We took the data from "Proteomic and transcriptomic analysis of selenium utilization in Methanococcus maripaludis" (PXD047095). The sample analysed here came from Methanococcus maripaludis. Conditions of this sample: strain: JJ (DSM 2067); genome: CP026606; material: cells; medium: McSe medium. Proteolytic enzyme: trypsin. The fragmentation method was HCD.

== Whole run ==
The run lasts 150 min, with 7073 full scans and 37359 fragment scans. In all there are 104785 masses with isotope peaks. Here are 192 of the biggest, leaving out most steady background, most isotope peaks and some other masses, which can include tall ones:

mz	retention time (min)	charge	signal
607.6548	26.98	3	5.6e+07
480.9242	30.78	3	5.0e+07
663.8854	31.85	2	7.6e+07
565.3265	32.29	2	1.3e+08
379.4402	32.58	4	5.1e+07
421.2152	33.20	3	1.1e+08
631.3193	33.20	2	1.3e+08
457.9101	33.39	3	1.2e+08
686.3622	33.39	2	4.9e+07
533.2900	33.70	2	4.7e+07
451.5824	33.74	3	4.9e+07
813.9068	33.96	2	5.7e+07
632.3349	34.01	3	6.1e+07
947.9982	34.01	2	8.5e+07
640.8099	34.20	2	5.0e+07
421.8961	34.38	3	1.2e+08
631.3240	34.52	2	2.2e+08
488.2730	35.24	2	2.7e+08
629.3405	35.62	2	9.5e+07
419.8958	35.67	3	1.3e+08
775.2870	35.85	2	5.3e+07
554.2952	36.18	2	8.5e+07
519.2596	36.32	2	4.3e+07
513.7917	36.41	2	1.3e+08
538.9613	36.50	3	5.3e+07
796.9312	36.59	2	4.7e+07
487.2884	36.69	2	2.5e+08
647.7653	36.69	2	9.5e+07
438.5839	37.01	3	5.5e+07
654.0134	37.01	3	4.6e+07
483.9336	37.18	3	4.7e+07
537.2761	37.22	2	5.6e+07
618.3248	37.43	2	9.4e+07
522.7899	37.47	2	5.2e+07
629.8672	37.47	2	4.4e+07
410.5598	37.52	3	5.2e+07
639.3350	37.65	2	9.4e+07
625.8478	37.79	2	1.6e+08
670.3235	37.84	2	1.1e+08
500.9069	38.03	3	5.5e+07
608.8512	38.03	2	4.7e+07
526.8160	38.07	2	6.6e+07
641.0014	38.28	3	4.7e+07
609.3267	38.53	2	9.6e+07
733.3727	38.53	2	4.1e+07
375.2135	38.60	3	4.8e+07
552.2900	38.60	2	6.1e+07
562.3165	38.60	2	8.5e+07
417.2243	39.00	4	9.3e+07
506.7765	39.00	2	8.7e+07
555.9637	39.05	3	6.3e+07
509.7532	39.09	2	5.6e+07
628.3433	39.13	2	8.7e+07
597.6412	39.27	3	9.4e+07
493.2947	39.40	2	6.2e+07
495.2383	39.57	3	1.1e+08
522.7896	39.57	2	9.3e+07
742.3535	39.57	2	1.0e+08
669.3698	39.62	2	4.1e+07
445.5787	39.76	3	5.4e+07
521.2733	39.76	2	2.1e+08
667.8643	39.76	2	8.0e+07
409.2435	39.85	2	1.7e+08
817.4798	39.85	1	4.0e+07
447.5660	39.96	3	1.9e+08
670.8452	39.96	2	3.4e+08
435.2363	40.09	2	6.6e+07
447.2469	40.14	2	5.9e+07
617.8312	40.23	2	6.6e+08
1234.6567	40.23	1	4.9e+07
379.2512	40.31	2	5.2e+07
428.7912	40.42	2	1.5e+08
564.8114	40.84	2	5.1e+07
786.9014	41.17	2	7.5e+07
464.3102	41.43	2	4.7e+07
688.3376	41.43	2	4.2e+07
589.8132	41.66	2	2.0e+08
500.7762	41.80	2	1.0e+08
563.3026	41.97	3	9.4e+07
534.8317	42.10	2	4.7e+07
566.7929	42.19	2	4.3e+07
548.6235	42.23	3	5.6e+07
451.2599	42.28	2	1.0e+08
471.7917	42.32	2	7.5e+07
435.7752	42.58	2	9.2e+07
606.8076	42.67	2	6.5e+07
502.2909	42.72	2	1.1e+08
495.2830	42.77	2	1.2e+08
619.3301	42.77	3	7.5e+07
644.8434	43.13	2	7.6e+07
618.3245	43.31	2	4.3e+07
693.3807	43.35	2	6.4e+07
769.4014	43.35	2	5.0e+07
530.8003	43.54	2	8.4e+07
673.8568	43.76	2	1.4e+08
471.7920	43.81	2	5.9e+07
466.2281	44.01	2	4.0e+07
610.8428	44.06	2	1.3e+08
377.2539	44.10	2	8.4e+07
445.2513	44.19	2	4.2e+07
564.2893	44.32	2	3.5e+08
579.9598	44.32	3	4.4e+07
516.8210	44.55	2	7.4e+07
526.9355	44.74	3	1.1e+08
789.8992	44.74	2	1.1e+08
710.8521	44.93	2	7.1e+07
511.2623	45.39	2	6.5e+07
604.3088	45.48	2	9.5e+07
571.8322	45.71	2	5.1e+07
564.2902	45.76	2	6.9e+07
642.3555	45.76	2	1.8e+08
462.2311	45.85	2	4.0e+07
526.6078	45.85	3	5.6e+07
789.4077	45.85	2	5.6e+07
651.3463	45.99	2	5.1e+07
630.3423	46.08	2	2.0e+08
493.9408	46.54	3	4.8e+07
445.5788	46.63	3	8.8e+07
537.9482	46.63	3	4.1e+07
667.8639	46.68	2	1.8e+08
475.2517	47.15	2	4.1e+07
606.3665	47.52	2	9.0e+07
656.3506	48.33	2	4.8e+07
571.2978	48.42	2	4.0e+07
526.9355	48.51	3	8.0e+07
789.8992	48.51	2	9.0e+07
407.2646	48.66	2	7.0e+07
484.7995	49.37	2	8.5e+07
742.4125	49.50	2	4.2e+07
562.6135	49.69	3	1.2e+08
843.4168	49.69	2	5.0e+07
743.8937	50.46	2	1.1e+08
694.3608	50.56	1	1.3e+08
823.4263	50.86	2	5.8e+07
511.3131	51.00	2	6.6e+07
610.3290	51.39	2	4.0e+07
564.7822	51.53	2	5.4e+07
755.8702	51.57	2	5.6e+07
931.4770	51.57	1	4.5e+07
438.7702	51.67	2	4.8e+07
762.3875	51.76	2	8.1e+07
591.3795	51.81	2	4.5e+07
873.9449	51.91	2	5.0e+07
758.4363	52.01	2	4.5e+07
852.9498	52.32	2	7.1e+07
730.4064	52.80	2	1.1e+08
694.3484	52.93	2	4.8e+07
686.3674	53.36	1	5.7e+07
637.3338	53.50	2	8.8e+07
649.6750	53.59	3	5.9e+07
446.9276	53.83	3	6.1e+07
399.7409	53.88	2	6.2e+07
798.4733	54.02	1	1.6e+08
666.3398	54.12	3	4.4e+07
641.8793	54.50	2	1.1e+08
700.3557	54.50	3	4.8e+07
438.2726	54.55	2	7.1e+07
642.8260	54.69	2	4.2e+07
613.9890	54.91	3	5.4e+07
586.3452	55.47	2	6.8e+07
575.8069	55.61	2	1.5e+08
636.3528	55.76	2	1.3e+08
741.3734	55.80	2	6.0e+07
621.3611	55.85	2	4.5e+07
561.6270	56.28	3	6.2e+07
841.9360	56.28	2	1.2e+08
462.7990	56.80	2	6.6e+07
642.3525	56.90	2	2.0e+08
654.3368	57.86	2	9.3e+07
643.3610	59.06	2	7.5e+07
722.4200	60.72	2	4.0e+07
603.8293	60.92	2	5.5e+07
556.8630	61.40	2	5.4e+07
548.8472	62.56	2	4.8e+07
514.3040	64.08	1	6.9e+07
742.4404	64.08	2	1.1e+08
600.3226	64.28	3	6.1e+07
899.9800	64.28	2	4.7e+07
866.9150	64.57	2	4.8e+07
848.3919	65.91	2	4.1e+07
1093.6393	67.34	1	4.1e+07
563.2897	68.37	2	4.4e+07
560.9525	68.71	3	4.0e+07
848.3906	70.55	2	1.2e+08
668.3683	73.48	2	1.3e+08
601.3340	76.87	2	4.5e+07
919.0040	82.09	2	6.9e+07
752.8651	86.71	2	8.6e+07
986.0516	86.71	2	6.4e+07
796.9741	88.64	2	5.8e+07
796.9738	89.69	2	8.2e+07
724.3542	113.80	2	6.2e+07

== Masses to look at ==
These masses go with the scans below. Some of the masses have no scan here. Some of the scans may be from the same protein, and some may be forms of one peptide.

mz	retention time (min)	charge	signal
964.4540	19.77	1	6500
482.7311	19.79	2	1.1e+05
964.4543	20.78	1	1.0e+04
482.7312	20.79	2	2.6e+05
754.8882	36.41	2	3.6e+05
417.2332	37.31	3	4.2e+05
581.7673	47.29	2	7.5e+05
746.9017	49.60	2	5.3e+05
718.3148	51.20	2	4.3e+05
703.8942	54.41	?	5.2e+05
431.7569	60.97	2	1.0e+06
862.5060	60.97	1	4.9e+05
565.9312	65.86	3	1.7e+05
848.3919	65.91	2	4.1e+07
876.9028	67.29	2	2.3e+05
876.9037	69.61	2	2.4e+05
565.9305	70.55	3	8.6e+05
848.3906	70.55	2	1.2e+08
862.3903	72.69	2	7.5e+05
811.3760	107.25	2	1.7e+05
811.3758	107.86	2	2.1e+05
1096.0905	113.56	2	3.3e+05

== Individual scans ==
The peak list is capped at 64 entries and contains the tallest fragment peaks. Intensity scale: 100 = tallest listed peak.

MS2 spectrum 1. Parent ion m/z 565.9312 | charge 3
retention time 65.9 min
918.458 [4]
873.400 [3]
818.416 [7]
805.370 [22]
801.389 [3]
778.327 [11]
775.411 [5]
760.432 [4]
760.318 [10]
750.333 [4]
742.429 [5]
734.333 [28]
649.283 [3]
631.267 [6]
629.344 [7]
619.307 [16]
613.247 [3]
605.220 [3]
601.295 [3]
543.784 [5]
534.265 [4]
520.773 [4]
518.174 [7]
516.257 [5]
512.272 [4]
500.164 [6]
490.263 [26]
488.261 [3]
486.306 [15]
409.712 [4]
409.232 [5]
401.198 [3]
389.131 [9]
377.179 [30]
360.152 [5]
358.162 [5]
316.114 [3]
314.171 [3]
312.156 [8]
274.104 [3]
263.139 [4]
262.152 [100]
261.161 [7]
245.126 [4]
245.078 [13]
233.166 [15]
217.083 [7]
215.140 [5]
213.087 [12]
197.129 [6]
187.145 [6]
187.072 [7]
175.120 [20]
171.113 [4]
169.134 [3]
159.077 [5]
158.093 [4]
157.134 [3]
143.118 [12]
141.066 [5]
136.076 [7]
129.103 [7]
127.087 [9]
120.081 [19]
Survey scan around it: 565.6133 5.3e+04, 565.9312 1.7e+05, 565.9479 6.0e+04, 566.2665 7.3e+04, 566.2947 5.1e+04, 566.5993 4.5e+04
Fragment annotation: 175.12 (y1 +R), 262.15 (y2 +S), 377.18 (y3 +D), 490.26 (y4 +L), 619.31 (y5 +E), 734.33 (y6 +D), 805.37 (y7 +A), 918.46 (y8 +L), 261.16 (b2 +IF), 649.28 (b6), 778.33 (b7 +E), 158.09 (y1-NH3), 245.13 (y2-NH3), 360.15 (y3-NH3), 601.30 (y5-H2O), 760.32 (b7-H2O), 873.40 (b8-H2O), 233.17 (a2), 750.33 (a7), 141.07 (int(TG-H2O)), 159.08 (int(TG)), 187.07 (int(AD)), 217.08 (int(DE-CO)), 245.08 (int(DE)), 274.10 (int(TGD)), 314.17 (int(ELA)), 316.11 (int(ADE)), 358.16 (int(DEL)), 389.13 (int(TGDD)), 120.08 (immonium F)
First choice: IFTGDDELADELDSR, secure
From: Methyl-coenzyme M reductase subunit alpha (mcrA, A0A7J9PKB0)

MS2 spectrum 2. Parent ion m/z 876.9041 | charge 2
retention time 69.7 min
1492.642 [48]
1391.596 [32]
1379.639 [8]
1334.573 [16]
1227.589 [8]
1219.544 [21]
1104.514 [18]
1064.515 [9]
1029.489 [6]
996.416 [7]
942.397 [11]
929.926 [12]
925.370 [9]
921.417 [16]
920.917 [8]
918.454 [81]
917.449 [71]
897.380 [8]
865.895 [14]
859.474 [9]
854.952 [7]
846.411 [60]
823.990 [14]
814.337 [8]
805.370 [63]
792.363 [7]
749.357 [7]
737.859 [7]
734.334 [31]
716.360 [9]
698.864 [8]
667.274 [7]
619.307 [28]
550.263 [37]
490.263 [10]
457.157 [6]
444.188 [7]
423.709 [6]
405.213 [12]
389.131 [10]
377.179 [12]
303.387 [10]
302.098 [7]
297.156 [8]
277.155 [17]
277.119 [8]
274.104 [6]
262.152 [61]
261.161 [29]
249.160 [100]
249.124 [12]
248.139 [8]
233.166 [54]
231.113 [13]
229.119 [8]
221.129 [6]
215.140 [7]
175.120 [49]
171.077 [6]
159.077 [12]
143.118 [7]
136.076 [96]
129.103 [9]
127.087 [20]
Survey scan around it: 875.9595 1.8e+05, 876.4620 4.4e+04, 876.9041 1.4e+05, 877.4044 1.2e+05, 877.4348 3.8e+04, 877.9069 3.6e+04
Against scan 1, the neutral mass is about 57.02 Da heavier. Recurring here: that scan's y1, y2, y3, y4, y5, y6, y7 and y8.
Fragment annotation: 175.12 (y1 +R), 262.15 (y2 +S), 377.18 (y3 +D), 490.26 (y4 +L), 619.31 (y5 +E), 734.33 (y6 +D), 805.37 (y7 +A), 918.45 (y8 +L), 1104.51 (y9 +E[+57.0215]), 1219.54 (y10 +D), 1334.57 (y11 +D), 1391.60 (y12 +G), 1492.64 (y13 +T), 261.16 (b2 +IF), 233.17 (a2), 159.08 (int(TG)), 221.13 (int(FT-CO)), 229.12 (int(LD)), 231.11 (int(FT-H2O)), 249.12 (int(FT)), 274.10 (int(TGD)), 302.10 (int(DE[+57.0215])), 389.13 (int(TGDD))
First choice: IFTGDDE[+57.0215]LADELDSR, probable; alternatively IFTGDD[+57.0215]ELADELDSR, outside chance
From: Methyl-coenzyme M reductase subunit alpha (mcrA, A0A7J9PKB0)

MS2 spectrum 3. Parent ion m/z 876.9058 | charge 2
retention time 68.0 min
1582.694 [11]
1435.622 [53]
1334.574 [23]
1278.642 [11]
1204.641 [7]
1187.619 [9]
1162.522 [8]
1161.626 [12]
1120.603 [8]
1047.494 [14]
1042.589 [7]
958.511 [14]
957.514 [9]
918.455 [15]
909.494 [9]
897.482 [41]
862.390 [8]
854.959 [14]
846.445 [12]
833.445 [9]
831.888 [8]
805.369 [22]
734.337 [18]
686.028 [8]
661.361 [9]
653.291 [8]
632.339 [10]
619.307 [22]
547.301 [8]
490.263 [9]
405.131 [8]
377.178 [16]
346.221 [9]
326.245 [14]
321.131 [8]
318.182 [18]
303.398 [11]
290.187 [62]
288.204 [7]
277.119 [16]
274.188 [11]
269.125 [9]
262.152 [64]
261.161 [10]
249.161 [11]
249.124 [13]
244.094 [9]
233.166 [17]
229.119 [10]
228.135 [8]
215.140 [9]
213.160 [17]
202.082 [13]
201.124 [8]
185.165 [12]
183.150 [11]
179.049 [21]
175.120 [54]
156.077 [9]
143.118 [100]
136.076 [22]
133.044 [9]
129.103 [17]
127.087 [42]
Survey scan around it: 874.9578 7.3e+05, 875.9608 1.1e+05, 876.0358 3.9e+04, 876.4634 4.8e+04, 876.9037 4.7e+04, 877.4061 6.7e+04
Fragment annotation: none made
First choice: no reliable match

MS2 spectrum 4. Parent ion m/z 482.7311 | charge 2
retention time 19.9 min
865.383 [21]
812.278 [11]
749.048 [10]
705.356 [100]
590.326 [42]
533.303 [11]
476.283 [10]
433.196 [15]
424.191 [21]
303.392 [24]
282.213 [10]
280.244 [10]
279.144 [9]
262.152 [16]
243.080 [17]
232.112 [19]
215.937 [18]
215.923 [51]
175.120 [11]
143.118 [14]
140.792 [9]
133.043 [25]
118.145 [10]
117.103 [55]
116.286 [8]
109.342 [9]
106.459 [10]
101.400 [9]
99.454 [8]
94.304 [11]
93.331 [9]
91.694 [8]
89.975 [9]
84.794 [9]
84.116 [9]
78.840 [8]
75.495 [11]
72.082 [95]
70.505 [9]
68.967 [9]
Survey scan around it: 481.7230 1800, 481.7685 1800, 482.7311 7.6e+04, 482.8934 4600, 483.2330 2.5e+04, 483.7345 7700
Fragment annotation: 175.12 (y1 +R), 262.15 (y2 +S), 476.28 (y4 +TI), 533.30 (y5 +G), 590.33 (y6 +G), 705.36 (y7 +D), 865.38 (y8 +C[+57.0215]), 433.20 (y8++), 424.19 (y8-H2O++), 232.11 (a2), 72.08 (immonium V), 133.04 (immonium C(cam))
First choice: VC[+57.0215]DGGTISR, secure
From: Methyl-coenzyme M reductase subunit alpha (mcrA, A0A7J9PKB0)

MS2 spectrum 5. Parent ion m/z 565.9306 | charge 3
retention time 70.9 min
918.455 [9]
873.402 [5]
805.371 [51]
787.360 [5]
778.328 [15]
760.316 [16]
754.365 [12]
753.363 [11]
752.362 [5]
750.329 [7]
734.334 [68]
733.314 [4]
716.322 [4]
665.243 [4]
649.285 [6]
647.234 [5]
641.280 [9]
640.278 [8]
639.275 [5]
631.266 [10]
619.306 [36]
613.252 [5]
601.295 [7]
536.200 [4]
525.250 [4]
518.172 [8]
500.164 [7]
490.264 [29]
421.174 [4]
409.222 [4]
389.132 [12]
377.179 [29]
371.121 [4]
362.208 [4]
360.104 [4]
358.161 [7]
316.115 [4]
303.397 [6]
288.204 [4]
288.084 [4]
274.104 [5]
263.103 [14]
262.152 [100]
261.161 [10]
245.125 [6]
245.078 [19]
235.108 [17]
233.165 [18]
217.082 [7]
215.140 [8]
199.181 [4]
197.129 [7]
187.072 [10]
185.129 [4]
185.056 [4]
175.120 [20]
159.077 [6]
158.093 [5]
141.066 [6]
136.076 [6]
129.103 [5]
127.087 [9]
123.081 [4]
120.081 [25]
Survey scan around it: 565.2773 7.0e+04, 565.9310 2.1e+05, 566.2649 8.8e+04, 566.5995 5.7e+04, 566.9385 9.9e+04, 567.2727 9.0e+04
Same precursor as scan 1, but 5 min later. The peaks in common include scan 1's y1, y2, y3, y4, y5, y6, y7 and y8.
Fragment annotation: 175.12 (y1 +R), 262.15 (y2 +S), 377.18 (y3 +D), 490.26 (y4 +L), 619.31 (y5 +E), 734.33 (y6 +D), 805.37 (y7 +A), 918.46 (y8 +L), 639.28 (y11++ +DDE), 261.16 (b2 +IF), 362.21 (b3 +T), 649.29 (b6 +GDD), 778.33 (b7 +E), 158.09 (y1-NH3), 245.13 (y2-NH3), 601.30 (y5-H2O), 716.32 (y6-H2O), 787.36 (y7-H2O), 760.32 (b7-H2O), 873.40 (b8-H2O), 233.17 (a2), 750.33 (a7), 141.07 (int(TG-H2O)), 159.08 (int(TG)), 185.13 (int(LA)), 187.07 (int(AD)), 217.08 (int(DE-CO)), 245.08 (int(DE)), 274.10 (int(TGD)), 288.08 (int(GDD)), 316.12 (int(ADE)), 358.16 (int(DEL)), 360.10 (int(DDE)), 389.13 (int(TGDD)), 421.17 (int(FTGD)), 120.08 (immonium F)
First choice: IFTGDDELADELDSR, secure
From: Methyl-coenzyme M reductase subunit alpha (mcrA, A0A7J9PKB0)

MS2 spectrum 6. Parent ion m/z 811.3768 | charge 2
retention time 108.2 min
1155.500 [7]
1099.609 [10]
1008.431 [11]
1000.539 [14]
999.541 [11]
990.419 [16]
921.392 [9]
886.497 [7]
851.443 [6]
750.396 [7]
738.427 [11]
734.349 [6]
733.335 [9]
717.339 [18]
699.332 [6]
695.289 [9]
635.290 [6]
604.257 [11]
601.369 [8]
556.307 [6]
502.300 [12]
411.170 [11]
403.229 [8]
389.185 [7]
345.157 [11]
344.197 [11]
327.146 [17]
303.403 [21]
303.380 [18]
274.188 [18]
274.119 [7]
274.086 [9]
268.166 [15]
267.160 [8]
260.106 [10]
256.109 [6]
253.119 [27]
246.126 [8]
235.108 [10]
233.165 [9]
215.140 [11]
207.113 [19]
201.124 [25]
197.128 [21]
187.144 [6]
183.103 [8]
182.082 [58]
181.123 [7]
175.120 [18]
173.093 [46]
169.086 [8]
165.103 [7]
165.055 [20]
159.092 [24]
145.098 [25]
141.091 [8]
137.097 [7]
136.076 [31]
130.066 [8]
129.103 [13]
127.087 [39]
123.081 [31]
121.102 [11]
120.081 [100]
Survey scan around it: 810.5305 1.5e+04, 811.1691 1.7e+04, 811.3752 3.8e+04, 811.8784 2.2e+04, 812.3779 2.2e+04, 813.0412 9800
Fragment annotation: 182.08 (y1 +Y), 253.12 (y2 +A), 274.12 (b2 +WS), 345.16 (b3 +A), 604.26 (b5 +MQ), 717.34 (b6 +I), 921.39 (b8 +GM[+15.9949]), 1008.43 (b9 +S), 1155.50 (b10 +F), 235.11 (y2-H2O), 256.11 (b2-H2O), 327.15 (b3-H2O), 699.33 (b6-H2O), 990.42 (b9-H2O), 246.13 (a2), 120.08 (immonium F), 136.08 (immonium Y), 159.09 (immonium W)
First choice: WSAMQIGM[+15.9949]SFITAY, secure
From: Methyl-coenzyme M reductase subunit alpha (mcrA, A0A7J9PKB0)

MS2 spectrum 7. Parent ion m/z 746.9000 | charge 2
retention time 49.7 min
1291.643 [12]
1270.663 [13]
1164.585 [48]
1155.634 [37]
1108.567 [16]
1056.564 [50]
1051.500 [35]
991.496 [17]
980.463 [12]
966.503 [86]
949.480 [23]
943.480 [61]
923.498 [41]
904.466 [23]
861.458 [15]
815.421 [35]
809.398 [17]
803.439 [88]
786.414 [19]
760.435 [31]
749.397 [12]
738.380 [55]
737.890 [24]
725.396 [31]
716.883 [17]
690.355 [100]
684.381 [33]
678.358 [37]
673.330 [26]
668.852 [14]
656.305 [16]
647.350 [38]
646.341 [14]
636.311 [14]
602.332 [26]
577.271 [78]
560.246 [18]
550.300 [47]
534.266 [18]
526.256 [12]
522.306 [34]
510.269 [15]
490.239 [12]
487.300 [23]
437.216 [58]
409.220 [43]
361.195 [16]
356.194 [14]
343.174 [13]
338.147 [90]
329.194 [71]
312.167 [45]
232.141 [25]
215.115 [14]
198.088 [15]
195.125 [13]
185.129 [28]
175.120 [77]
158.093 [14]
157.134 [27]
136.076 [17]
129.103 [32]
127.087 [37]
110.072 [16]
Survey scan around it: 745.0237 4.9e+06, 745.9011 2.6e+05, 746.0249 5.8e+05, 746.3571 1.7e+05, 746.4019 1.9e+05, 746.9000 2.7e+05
Fragment annotation: none made
First choice: unassigned

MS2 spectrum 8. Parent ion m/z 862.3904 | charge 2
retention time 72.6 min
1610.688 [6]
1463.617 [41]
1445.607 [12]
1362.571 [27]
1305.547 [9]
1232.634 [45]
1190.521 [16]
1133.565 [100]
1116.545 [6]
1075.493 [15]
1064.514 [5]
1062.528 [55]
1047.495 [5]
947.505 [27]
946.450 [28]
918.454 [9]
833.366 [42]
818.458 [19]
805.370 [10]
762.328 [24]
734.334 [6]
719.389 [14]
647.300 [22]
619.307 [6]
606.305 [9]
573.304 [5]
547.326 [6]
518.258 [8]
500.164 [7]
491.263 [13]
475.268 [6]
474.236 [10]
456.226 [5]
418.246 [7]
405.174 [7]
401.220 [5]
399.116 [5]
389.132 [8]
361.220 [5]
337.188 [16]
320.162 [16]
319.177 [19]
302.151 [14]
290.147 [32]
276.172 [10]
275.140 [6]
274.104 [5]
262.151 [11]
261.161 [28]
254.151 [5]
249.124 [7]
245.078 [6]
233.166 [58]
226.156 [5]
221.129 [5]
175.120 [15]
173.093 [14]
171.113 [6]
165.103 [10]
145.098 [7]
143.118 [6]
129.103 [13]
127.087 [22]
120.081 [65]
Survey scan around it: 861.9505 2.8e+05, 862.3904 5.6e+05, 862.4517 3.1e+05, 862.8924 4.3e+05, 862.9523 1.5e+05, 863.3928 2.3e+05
Compared with scan 1, the neutral mass is about 27.99 Da heavier. The peaks in common include that scan's b2 and y1. Moved by the same mass: scan 1's y2 to 290.15, y3 to 405.17, y4 to 518.26, y5 to 647.30, y6 to 762.33.
Fragment annotation: 175.12 (y1 +R), 290.15 (y2 +S[+27.9949]), 405.17 (y3 +D), 518.26 (y4 +L), 647.30 (y5 +E), 762.33 (y6 +D), 833.37 (y7 +A), 946.45 (y8 +L), 1075.49 (y9 +E), 1190.52 (y10 +D), 1305.55 (y11 +D), 1362.57 (y12 +G), 1463.62 (y13 +T), 1610.69 (y14 +F), 261.16 (b2 +IF), 1445.61 (y13-H2O), 401.22 (b4-H2O), 233.17 (a2), 221.13 (int(FT-CO)), 245.08 (int(DE)), 249.12 (int(FT)), 274.10 (int(TGD)), 389.13 (int(TGDD)), 120.08 (immonium F)
First choice: IFTGDDELADELDS[+27.9949]R, probable
From: Methyl-coenzyme M reductase subunit alpha (mcrA, A0A7J9PKB0)

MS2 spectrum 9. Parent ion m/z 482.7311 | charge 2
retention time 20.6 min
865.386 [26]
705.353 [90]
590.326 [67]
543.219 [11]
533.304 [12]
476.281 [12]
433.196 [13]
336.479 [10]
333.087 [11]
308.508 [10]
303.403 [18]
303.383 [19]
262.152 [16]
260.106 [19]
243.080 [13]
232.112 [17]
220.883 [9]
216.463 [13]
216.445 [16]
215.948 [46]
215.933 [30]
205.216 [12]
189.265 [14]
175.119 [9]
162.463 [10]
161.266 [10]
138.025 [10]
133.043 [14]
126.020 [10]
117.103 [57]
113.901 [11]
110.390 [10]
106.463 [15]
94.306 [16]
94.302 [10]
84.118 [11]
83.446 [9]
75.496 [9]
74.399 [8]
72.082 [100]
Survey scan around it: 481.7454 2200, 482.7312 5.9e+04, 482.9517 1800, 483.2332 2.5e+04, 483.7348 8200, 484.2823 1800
Same precursor as scan 4. Recurring here: that scan's y1, y2, y4, y5, y6, y7, y8 and y8++.
Fragment annotation: 175.12 (y1 +R), 262.15 (y2 +S), 476.28 (y4 +TI), 533.30 (y5 +G), 590.33 (y6 +G), 705.35 (y7 +D), 865.39 (y8 +C[+57.0215]), 433.20 (y8++), 260.11 (b2 +VC[+57.0215]), 232.11 (a2), 333.09 (int(C[+57.0215]DG)), 72.08 (immonium V), 133.04 (immonium C(cam))
First choice: VC[+57.0215]DGGTISR, secure
From: Methyl-coenzyme M reductase subunit alpha (mcrA, A0A7J9PKB0)

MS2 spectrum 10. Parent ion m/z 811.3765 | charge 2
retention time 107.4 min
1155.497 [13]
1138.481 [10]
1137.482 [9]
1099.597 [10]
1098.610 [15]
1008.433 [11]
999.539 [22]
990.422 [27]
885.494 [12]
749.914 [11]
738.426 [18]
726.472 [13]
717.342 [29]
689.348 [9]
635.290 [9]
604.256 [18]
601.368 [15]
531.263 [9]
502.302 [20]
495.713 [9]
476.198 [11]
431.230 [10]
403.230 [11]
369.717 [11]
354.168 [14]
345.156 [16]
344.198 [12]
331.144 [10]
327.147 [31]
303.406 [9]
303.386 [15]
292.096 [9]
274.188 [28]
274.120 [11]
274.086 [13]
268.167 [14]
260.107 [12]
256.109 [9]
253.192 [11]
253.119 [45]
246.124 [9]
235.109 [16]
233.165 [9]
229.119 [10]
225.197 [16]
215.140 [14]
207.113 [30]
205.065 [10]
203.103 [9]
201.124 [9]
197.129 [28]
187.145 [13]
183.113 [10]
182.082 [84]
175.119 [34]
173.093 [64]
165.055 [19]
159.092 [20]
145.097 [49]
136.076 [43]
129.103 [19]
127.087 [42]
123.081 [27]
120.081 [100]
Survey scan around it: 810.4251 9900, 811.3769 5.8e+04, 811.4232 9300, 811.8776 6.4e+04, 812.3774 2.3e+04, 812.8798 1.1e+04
The same precursor as scan 6. Shared peaks include scan 6's b2, b3, b5, b6, b9, b10, y1 and y2.
Fragment annotation: 182.08 (y1 +Y), 253.12 (y2 +A), 354.17 (y3 +T), 274.12 (b2 +WS), 345.16 (b3 +A), 476.20 (b4 +M), 604.26 (b5 +Q), 717.34 (b6 +I), 1008.43 (b9 +GM[+15.9949]S), 1155.50 (b10 +F), 235.11 (y2-H2O), 256.11 (b2-H2O), 327.15 (b3-H2O), 990.42 (b9-H2O), 1137.48 (b10-H2O), 1138.48 (b10-NH3), 246.12 (a2), 689.35 (a6), 145.10 (int(TA-CO)), 173.09 (int(TA)), 187.15 (int(IT-CO)), 197.13 (int(IT-H2O)), 205.07 (int(GM[+15.9949])), 215.14 (int(IT)), 260.11 (int(MQ)), 274.09 (int(GM[+15.9949]S-H2O)), 292.10 (int(GM[+15.9949]S)), 331.14 (int(AMQ)), 120.08 (immonium F), 136.08 (immonium Y), 159.09 (immonium W)
First choice: WSAMQIGM[+15.9949]SFITAY, secure
From: Methyl-coenzyme M reductase subunit alpha (mcrA, A0A7J9PKB0)

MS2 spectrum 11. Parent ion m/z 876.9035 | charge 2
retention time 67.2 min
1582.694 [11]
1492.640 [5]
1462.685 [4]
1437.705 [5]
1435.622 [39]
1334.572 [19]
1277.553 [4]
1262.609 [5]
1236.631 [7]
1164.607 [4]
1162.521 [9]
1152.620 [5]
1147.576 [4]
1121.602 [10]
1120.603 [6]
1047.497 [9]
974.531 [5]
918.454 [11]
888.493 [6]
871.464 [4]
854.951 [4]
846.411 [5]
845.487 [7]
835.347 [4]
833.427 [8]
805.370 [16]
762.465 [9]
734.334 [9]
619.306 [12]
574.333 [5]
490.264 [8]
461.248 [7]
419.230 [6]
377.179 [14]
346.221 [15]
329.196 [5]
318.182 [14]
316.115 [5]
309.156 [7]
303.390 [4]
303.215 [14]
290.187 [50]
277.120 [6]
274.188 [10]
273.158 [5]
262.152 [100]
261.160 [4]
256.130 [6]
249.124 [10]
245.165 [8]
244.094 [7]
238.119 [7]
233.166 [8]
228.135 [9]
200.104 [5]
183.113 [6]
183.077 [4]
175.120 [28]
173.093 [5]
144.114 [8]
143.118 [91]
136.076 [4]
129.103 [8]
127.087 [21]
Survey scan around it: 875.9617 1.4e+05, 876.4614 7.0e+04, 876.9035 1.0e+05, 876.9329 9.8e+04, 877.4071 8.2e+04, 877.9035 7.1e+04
Same precursor as scan 2, but 3 min earlier. A modification may sit on another residue here, which would move the fragments between the two sites. Shared peaks include scan 2's y1, y2, y3, y4, y5, y6, y7 and y8.
Fragment annotation: 175.12 (y1 +R), 262.15 (y2 +S), 377.18 (y3 +D), 490.26 (y4 +L), 619.31 (y5 +E), 734.33 (y6 +D), 805.37 (y7 +A), 918.45 (y8 +L), 1047.50 (y9 +E), 1162.52 (y10 +D), 1277.55 (y11 +D), 1334.57 (y12 +G), 1435.62 (y13 +T), 1582.69 (y14 +F), 318.18 (b2 +[+57.0215]-IF), 419.23 (b3 +T), 835.35 (b7), 143.12 (a1), 290.19 (a2), 249.12 (int(FT)), 316.12 (int(ADE))
First choice: [+57.0215]-IFTGDDELADELDSR, favoured
From: Methyl-coenzyme M reductase subunit alpha (mcrA, A0A7J9PKB0), if the peptide is right

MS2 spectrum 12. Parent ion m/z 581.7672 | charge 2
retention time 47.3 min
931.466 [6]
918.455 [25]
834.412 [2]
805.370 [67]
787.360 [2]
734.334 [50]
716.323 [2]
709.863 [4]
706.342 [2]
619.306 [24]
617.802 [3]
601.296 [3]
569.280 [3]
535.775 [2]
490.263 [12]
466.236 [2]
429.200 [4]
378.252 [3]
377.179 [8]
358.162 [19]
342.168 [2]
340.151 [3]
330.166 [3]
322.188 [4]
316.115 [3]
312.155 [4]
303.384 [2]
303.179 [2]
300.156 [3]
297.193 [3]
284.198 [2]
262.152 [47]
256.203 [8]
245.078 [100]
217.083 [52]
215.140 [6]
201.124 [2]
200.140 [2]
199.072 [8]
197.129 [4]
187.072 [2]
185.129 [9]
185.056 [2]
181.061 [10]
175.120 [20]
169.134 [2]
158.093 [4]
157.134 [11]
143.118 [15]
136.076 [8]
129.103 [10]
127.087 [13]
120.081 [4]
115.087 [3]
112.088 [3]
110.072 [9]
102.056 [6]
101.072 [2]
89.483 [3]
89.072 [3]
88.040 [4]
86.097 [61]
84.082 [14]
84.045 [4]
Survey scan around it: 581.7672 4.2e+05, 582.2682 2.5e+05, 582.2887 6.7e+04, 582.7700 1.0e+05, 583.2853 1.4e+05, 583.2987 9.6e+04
Relative to scan 5, this peptide measures about 533.25 Da lighter. Recurring here: that scan's y1, y2, y3, y4, y5, y6, y7 and y8. Moved by the same mass: that scan's b7 to 245.08 (b2 here).
Fragment annotation: 175.12 (y1 +R), 262.15 (y2 +S), 377.18 (y3 +D), 490.26 (y4 +L), 619.31 (y5 +E), 734.33 (y6 +D), 805.37 (y7 +A), 918.46 (y8 +L), 245.08 (b2 +DE), 358.16 (b3 +L), 429.20 (b4 +A), 158.09 (y1-NH3), 601.30 (y5-H2O), 716.32 (y6-H2O), 787.36 (y7-H2O), 340.15 (b3-H2O), 88.04 (a1), 217.08 (a2), 330.17 (a3), 157.13 (int(LA-CO)), 185.13 (int(LA)), 187.07 (int(AD)), 300.16 (int(LAD)), 316.12 (int(ADE)), 84.05 (immonium E-H2O), 86.10 (immonium L/I), 102.06 (immonium E), 112.09 (immonium R-NH3)
First choice: DELADELDSR, secure
From: Methyl-coenzyme M reductase subunit alpha (mcrA, A0A7J9PKB0)

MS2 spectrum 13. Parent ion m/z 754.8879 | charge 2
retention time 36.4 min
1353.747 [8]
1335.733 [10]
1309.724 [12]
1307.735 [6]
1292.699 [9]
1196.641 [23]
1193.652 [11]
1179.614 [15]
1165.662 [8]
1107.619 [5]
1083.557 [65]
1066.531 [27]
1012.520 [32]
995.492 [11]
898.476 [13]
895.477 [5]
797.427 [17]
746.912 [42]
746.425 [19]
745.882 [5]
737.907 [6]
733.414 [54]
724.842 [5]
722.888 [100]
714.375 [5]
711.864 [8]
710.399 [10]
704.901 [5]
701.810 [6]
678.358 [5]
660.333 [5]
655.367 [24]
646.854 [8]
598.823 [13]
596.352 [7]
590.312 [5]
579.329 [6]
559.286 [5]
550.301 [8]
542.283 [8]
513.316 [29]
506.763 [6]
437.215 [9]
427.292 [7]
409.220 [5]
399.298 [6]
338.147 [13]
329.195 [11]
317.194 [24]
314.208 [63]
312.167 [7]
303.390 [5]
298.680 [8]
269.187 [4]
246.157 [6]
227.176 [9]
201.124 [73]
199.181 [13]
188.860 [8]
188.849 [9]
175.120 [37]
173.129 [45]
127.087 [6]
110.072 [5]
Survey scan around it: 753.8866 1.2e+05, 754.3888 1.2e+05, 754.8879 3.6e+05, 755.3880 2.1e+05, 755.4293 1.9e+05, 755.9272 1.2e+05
Fragment annotation: none made
First choice: no peptide assigned

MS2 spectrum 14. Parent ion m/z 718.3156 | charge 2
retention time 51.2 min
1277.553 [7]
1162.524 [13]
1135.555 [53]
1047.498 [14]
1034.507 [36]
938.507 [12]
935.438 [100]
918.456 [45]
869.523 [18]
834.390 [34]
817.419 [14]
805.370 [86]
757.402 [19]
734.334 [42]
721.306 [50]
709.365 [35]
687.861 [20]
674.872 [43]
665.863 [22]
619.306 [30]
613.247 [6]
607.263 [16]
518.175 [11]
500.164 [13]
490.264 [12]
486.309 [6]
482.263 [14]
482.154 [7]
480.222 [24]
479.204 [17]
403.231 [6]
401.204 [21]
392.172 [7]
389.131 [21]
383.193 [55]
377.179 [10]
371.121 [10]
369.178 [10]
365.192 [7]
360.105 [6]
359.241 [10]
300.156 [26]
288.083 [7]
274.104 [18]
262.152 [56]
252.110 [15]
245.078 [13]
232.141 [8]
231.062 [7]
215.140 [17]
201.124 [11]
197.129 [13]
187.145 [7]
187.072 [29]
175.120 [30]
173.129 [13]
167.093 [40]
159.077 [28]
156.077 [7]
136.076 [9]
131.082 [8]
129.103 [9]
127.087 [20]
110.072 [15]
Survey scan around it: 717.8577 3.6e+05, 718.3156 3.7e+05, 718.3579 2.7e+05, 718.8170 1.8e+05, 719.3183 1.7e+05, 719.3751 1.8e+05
Against scan 5, this peptide measures about 260.15 Da lighter. Recurring here: scan 5's y1, y2, y3, y4, y5, y6, y7 and y8. Moved by the same mass: scan 5's b6 to 389.13 (b4 here), b7 to 518.18 (b5 here).
Fragment annotation: 175.12 (y1 +R), 262.15 (y2 +S), 377.18 (y3 +D), 490.26 (y4 +L), 619.31 (y5 +E), 734.33 (y6 +D), 805.37 (y7 +A), 918.46 (y8 +L), 1047.50 (y9 +E), 1162.52 (y10 +D), 1277.55 (y11 +D), 159.08 (b2 +TG), 274.10 (b3 +D), 389.13 (b4 +D), 518.18 (b5 +E), 371.12 (b4-H2O), 500.16 (b5-H2O), 613.25 (b6-H2O), 131.08 (a2), 288.08 (int(GDD)), 300.16 (int(LAD)), 360.11 (int(DDE))
First choice: TGDDELADELDSR, secure
From: Methyl-coenzyme M reductase subunit alpha (mcrA, A0A7J9PKB0)

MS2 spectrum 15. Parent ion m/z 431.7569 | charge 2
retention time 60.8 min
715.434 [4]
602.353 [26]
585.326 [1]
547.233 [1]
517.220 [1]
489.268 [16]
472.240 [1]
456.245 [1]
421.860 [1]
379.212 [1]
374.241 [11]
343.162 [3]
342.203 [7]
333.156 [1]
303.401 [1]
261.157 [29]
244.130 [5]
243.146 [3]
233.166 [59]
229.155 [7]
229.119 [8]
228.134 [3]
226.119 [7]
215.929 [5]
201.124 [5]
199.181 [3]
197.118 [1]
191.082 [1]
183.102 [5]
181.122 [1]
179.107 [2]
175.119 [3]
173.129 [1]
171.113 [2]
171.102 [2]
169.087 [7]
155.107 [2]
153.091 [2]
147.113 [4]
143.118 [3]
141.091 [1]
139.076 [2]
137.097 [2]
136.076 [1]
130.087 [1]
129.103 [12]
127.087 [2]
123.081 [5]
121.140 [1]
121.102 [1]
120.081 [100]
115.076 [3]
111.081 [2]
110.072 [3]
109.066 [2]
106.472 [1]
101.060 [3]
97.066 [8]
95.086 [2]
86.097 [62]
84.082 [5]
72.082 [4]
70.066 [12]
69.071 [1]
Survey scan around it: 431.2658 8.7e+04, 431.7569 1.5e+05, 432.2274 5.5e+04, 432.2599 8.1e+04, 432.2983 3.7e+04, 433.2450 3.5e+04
Fragment annotation: 147.11 (y1 +K), 715.43 (y6), 261.16 (b2 +FL), 374.24 (b3 +I), 489.27 (b4 +D), 602.35 (b5 +I), 129.10 (y1-H2O), 130.09 (y1-NH3), 244.13 (y2-NH3), 472.24 (y4-NH3), 585.33 (y5-NH3), 243.15 (b2-H2O), 233.17 (a2), 201.12 (int(ID-CO)), 228.13 (int(IN)), 229.12 (int(ID)), 342.20 (int(LID)), 343.16 (int(DIN)), 456.25 (int(IDIN)), 84.08 (immonium K-NH3), 86.10 (immonium L/I), 120.08 (immonium F)
First choice: FLIDINK, secure
From: Methyl-coenzyme M reductase subunit alpha (mcrA, A0A7J9PKB0)

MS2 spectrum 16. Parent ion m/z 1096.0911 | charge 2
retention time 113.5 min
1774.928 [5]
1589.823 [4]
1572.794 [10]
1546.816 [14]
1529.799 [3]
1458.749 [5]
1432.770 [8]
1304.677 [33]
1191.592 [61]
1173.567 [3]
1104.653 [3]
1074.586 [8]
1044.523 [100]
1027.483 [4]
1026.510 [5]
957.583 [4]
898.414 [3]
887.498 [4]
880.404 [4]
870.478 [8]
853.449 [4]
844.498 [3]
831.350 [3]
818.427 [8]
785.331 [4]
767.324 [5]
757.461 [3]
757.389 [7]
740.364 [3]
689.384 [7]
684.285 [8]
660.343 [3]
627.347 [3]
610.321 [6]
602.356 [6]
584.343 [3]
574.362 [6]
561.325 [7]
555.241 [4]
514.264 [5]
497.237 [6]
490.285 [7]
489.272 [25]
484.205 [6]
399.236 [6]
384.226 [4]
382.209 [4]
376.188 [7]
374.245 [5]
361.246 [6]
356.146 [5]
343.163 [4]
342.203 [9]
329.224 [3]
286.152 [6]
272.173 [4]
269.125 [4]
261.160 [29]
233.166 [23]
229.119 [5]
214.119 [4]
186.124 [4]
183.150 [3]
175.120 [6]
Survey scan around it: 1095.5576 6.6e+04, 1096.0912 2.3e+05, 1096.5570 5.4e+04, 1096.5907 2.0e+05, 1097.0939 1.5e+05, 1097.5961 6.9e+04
Fragment annotation: 361.25 (y3 +TLK), 490.29 (y4 +E), 561.33 (y5 +A), 689.38 (y6 +Q), 818.43 (y7 +E), 1044.52 (y9 +PE), 1191.59 (y10 +F), 1304.68 (y11 +L), 1589.82 (y13 +NK[+43.0058]), 261.16 (b2 +FL), 374.25 (b3 +I), 489.27 (b4 +D), 602.36 (b5 +I), 887.50 (b7 +NK[+43.0058]), 1026.51 (y9-H2O), 1458.75 (y12-NH3), 1572.79 (y13-NH3), 584.34 (b5-H2O), 870.48 (b7-NH3), 233.17 (a2), 574.36 (a5), 229.12 (int(ID)), 286.15 (int(NK[+43.0058])), 342.20 (int(LID)), 343.16 (int(DIN)), 356.15 (int(PEE)), 399.24 (int(INK[+43.0058])), 484.21 (int(PEEQ)), 514.26 (int(DINK[+43.0058])), 555.24 (int(PEEQA)), 684.29 (int(PEEQAE))
First choice: FLIDINK[+43.0058]LFPEEQAETLK, uncertain; alternatively FLIDINK[+43.0058]LFPEEQAETIK, uncertain
From: Methyl-coenzyme M reductase subunit alpha (mcrA, A0A7J9PKB0)

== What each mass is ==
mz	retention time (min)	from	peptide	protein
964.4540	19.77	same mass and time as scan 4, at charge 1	VC[+57.0215]DGGTISR	mcrA
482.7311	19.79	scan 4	VC[+57.0215]DGGTISR	mcrA
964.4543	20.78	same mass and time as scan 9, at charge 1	VC[+57.0215]DGGTISR	mcrA
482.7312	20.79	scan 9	VC[+57.0215]DGGTISR	mcrA
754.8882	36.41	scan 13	unknown	-
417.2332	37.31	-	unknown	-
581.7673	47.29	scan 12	DELADELDSR	mcrA
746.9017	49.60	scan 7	unknown	-
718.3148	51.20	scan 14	TGDDELADELDSR	mcrA
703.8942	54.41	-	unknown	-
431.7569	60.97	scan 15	FLIDINK	mcrA
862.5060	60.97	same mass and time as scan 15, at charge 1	FLIDINK	mcrA
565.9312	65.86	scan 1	IFTGDDELADELDSR	mcrA
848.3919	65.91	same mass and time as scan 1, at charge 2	IFTGDDELADELDSR	mcrA
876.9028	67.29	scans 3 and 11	[+57.0215]-IFTGDDELADELDSR (uncertain)	mcrA, if the peptide is right
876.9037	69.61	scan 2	IFTGDDE[+57.0215]LADELDSR (site uncertain)	mcrA
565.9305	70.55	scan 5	IFTGDDELADELDSR	mcrA
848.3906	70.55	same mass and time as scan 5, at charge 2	IFTGDDELADELDSR	mcrA
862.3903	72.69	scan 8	IFTGDDELADELDS[+27.9949]R	mcrA
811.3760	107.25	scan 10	WSAMQIGM[+15.9949]SFITAY	mcrA
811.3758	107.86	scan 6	WSAMQIGM[+15.9949]SFITAY	mcrA
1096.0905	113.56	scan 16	FLIDINK[+43.0058]LFPEEQAETLK (I or L uncertain)	mcrA

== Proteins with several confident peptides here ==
- Scans 1, 2, 4, 5, 6, 8, 9, 10, 12, 14, 15 and 16: 7 peptides of Methyl-coenzyme M reductase subunit alpha (mcrA, A0A7J9PKB0). These scans cover residues 169-201 and 221-243 of its 553 residues. Scan 11 may belong here too.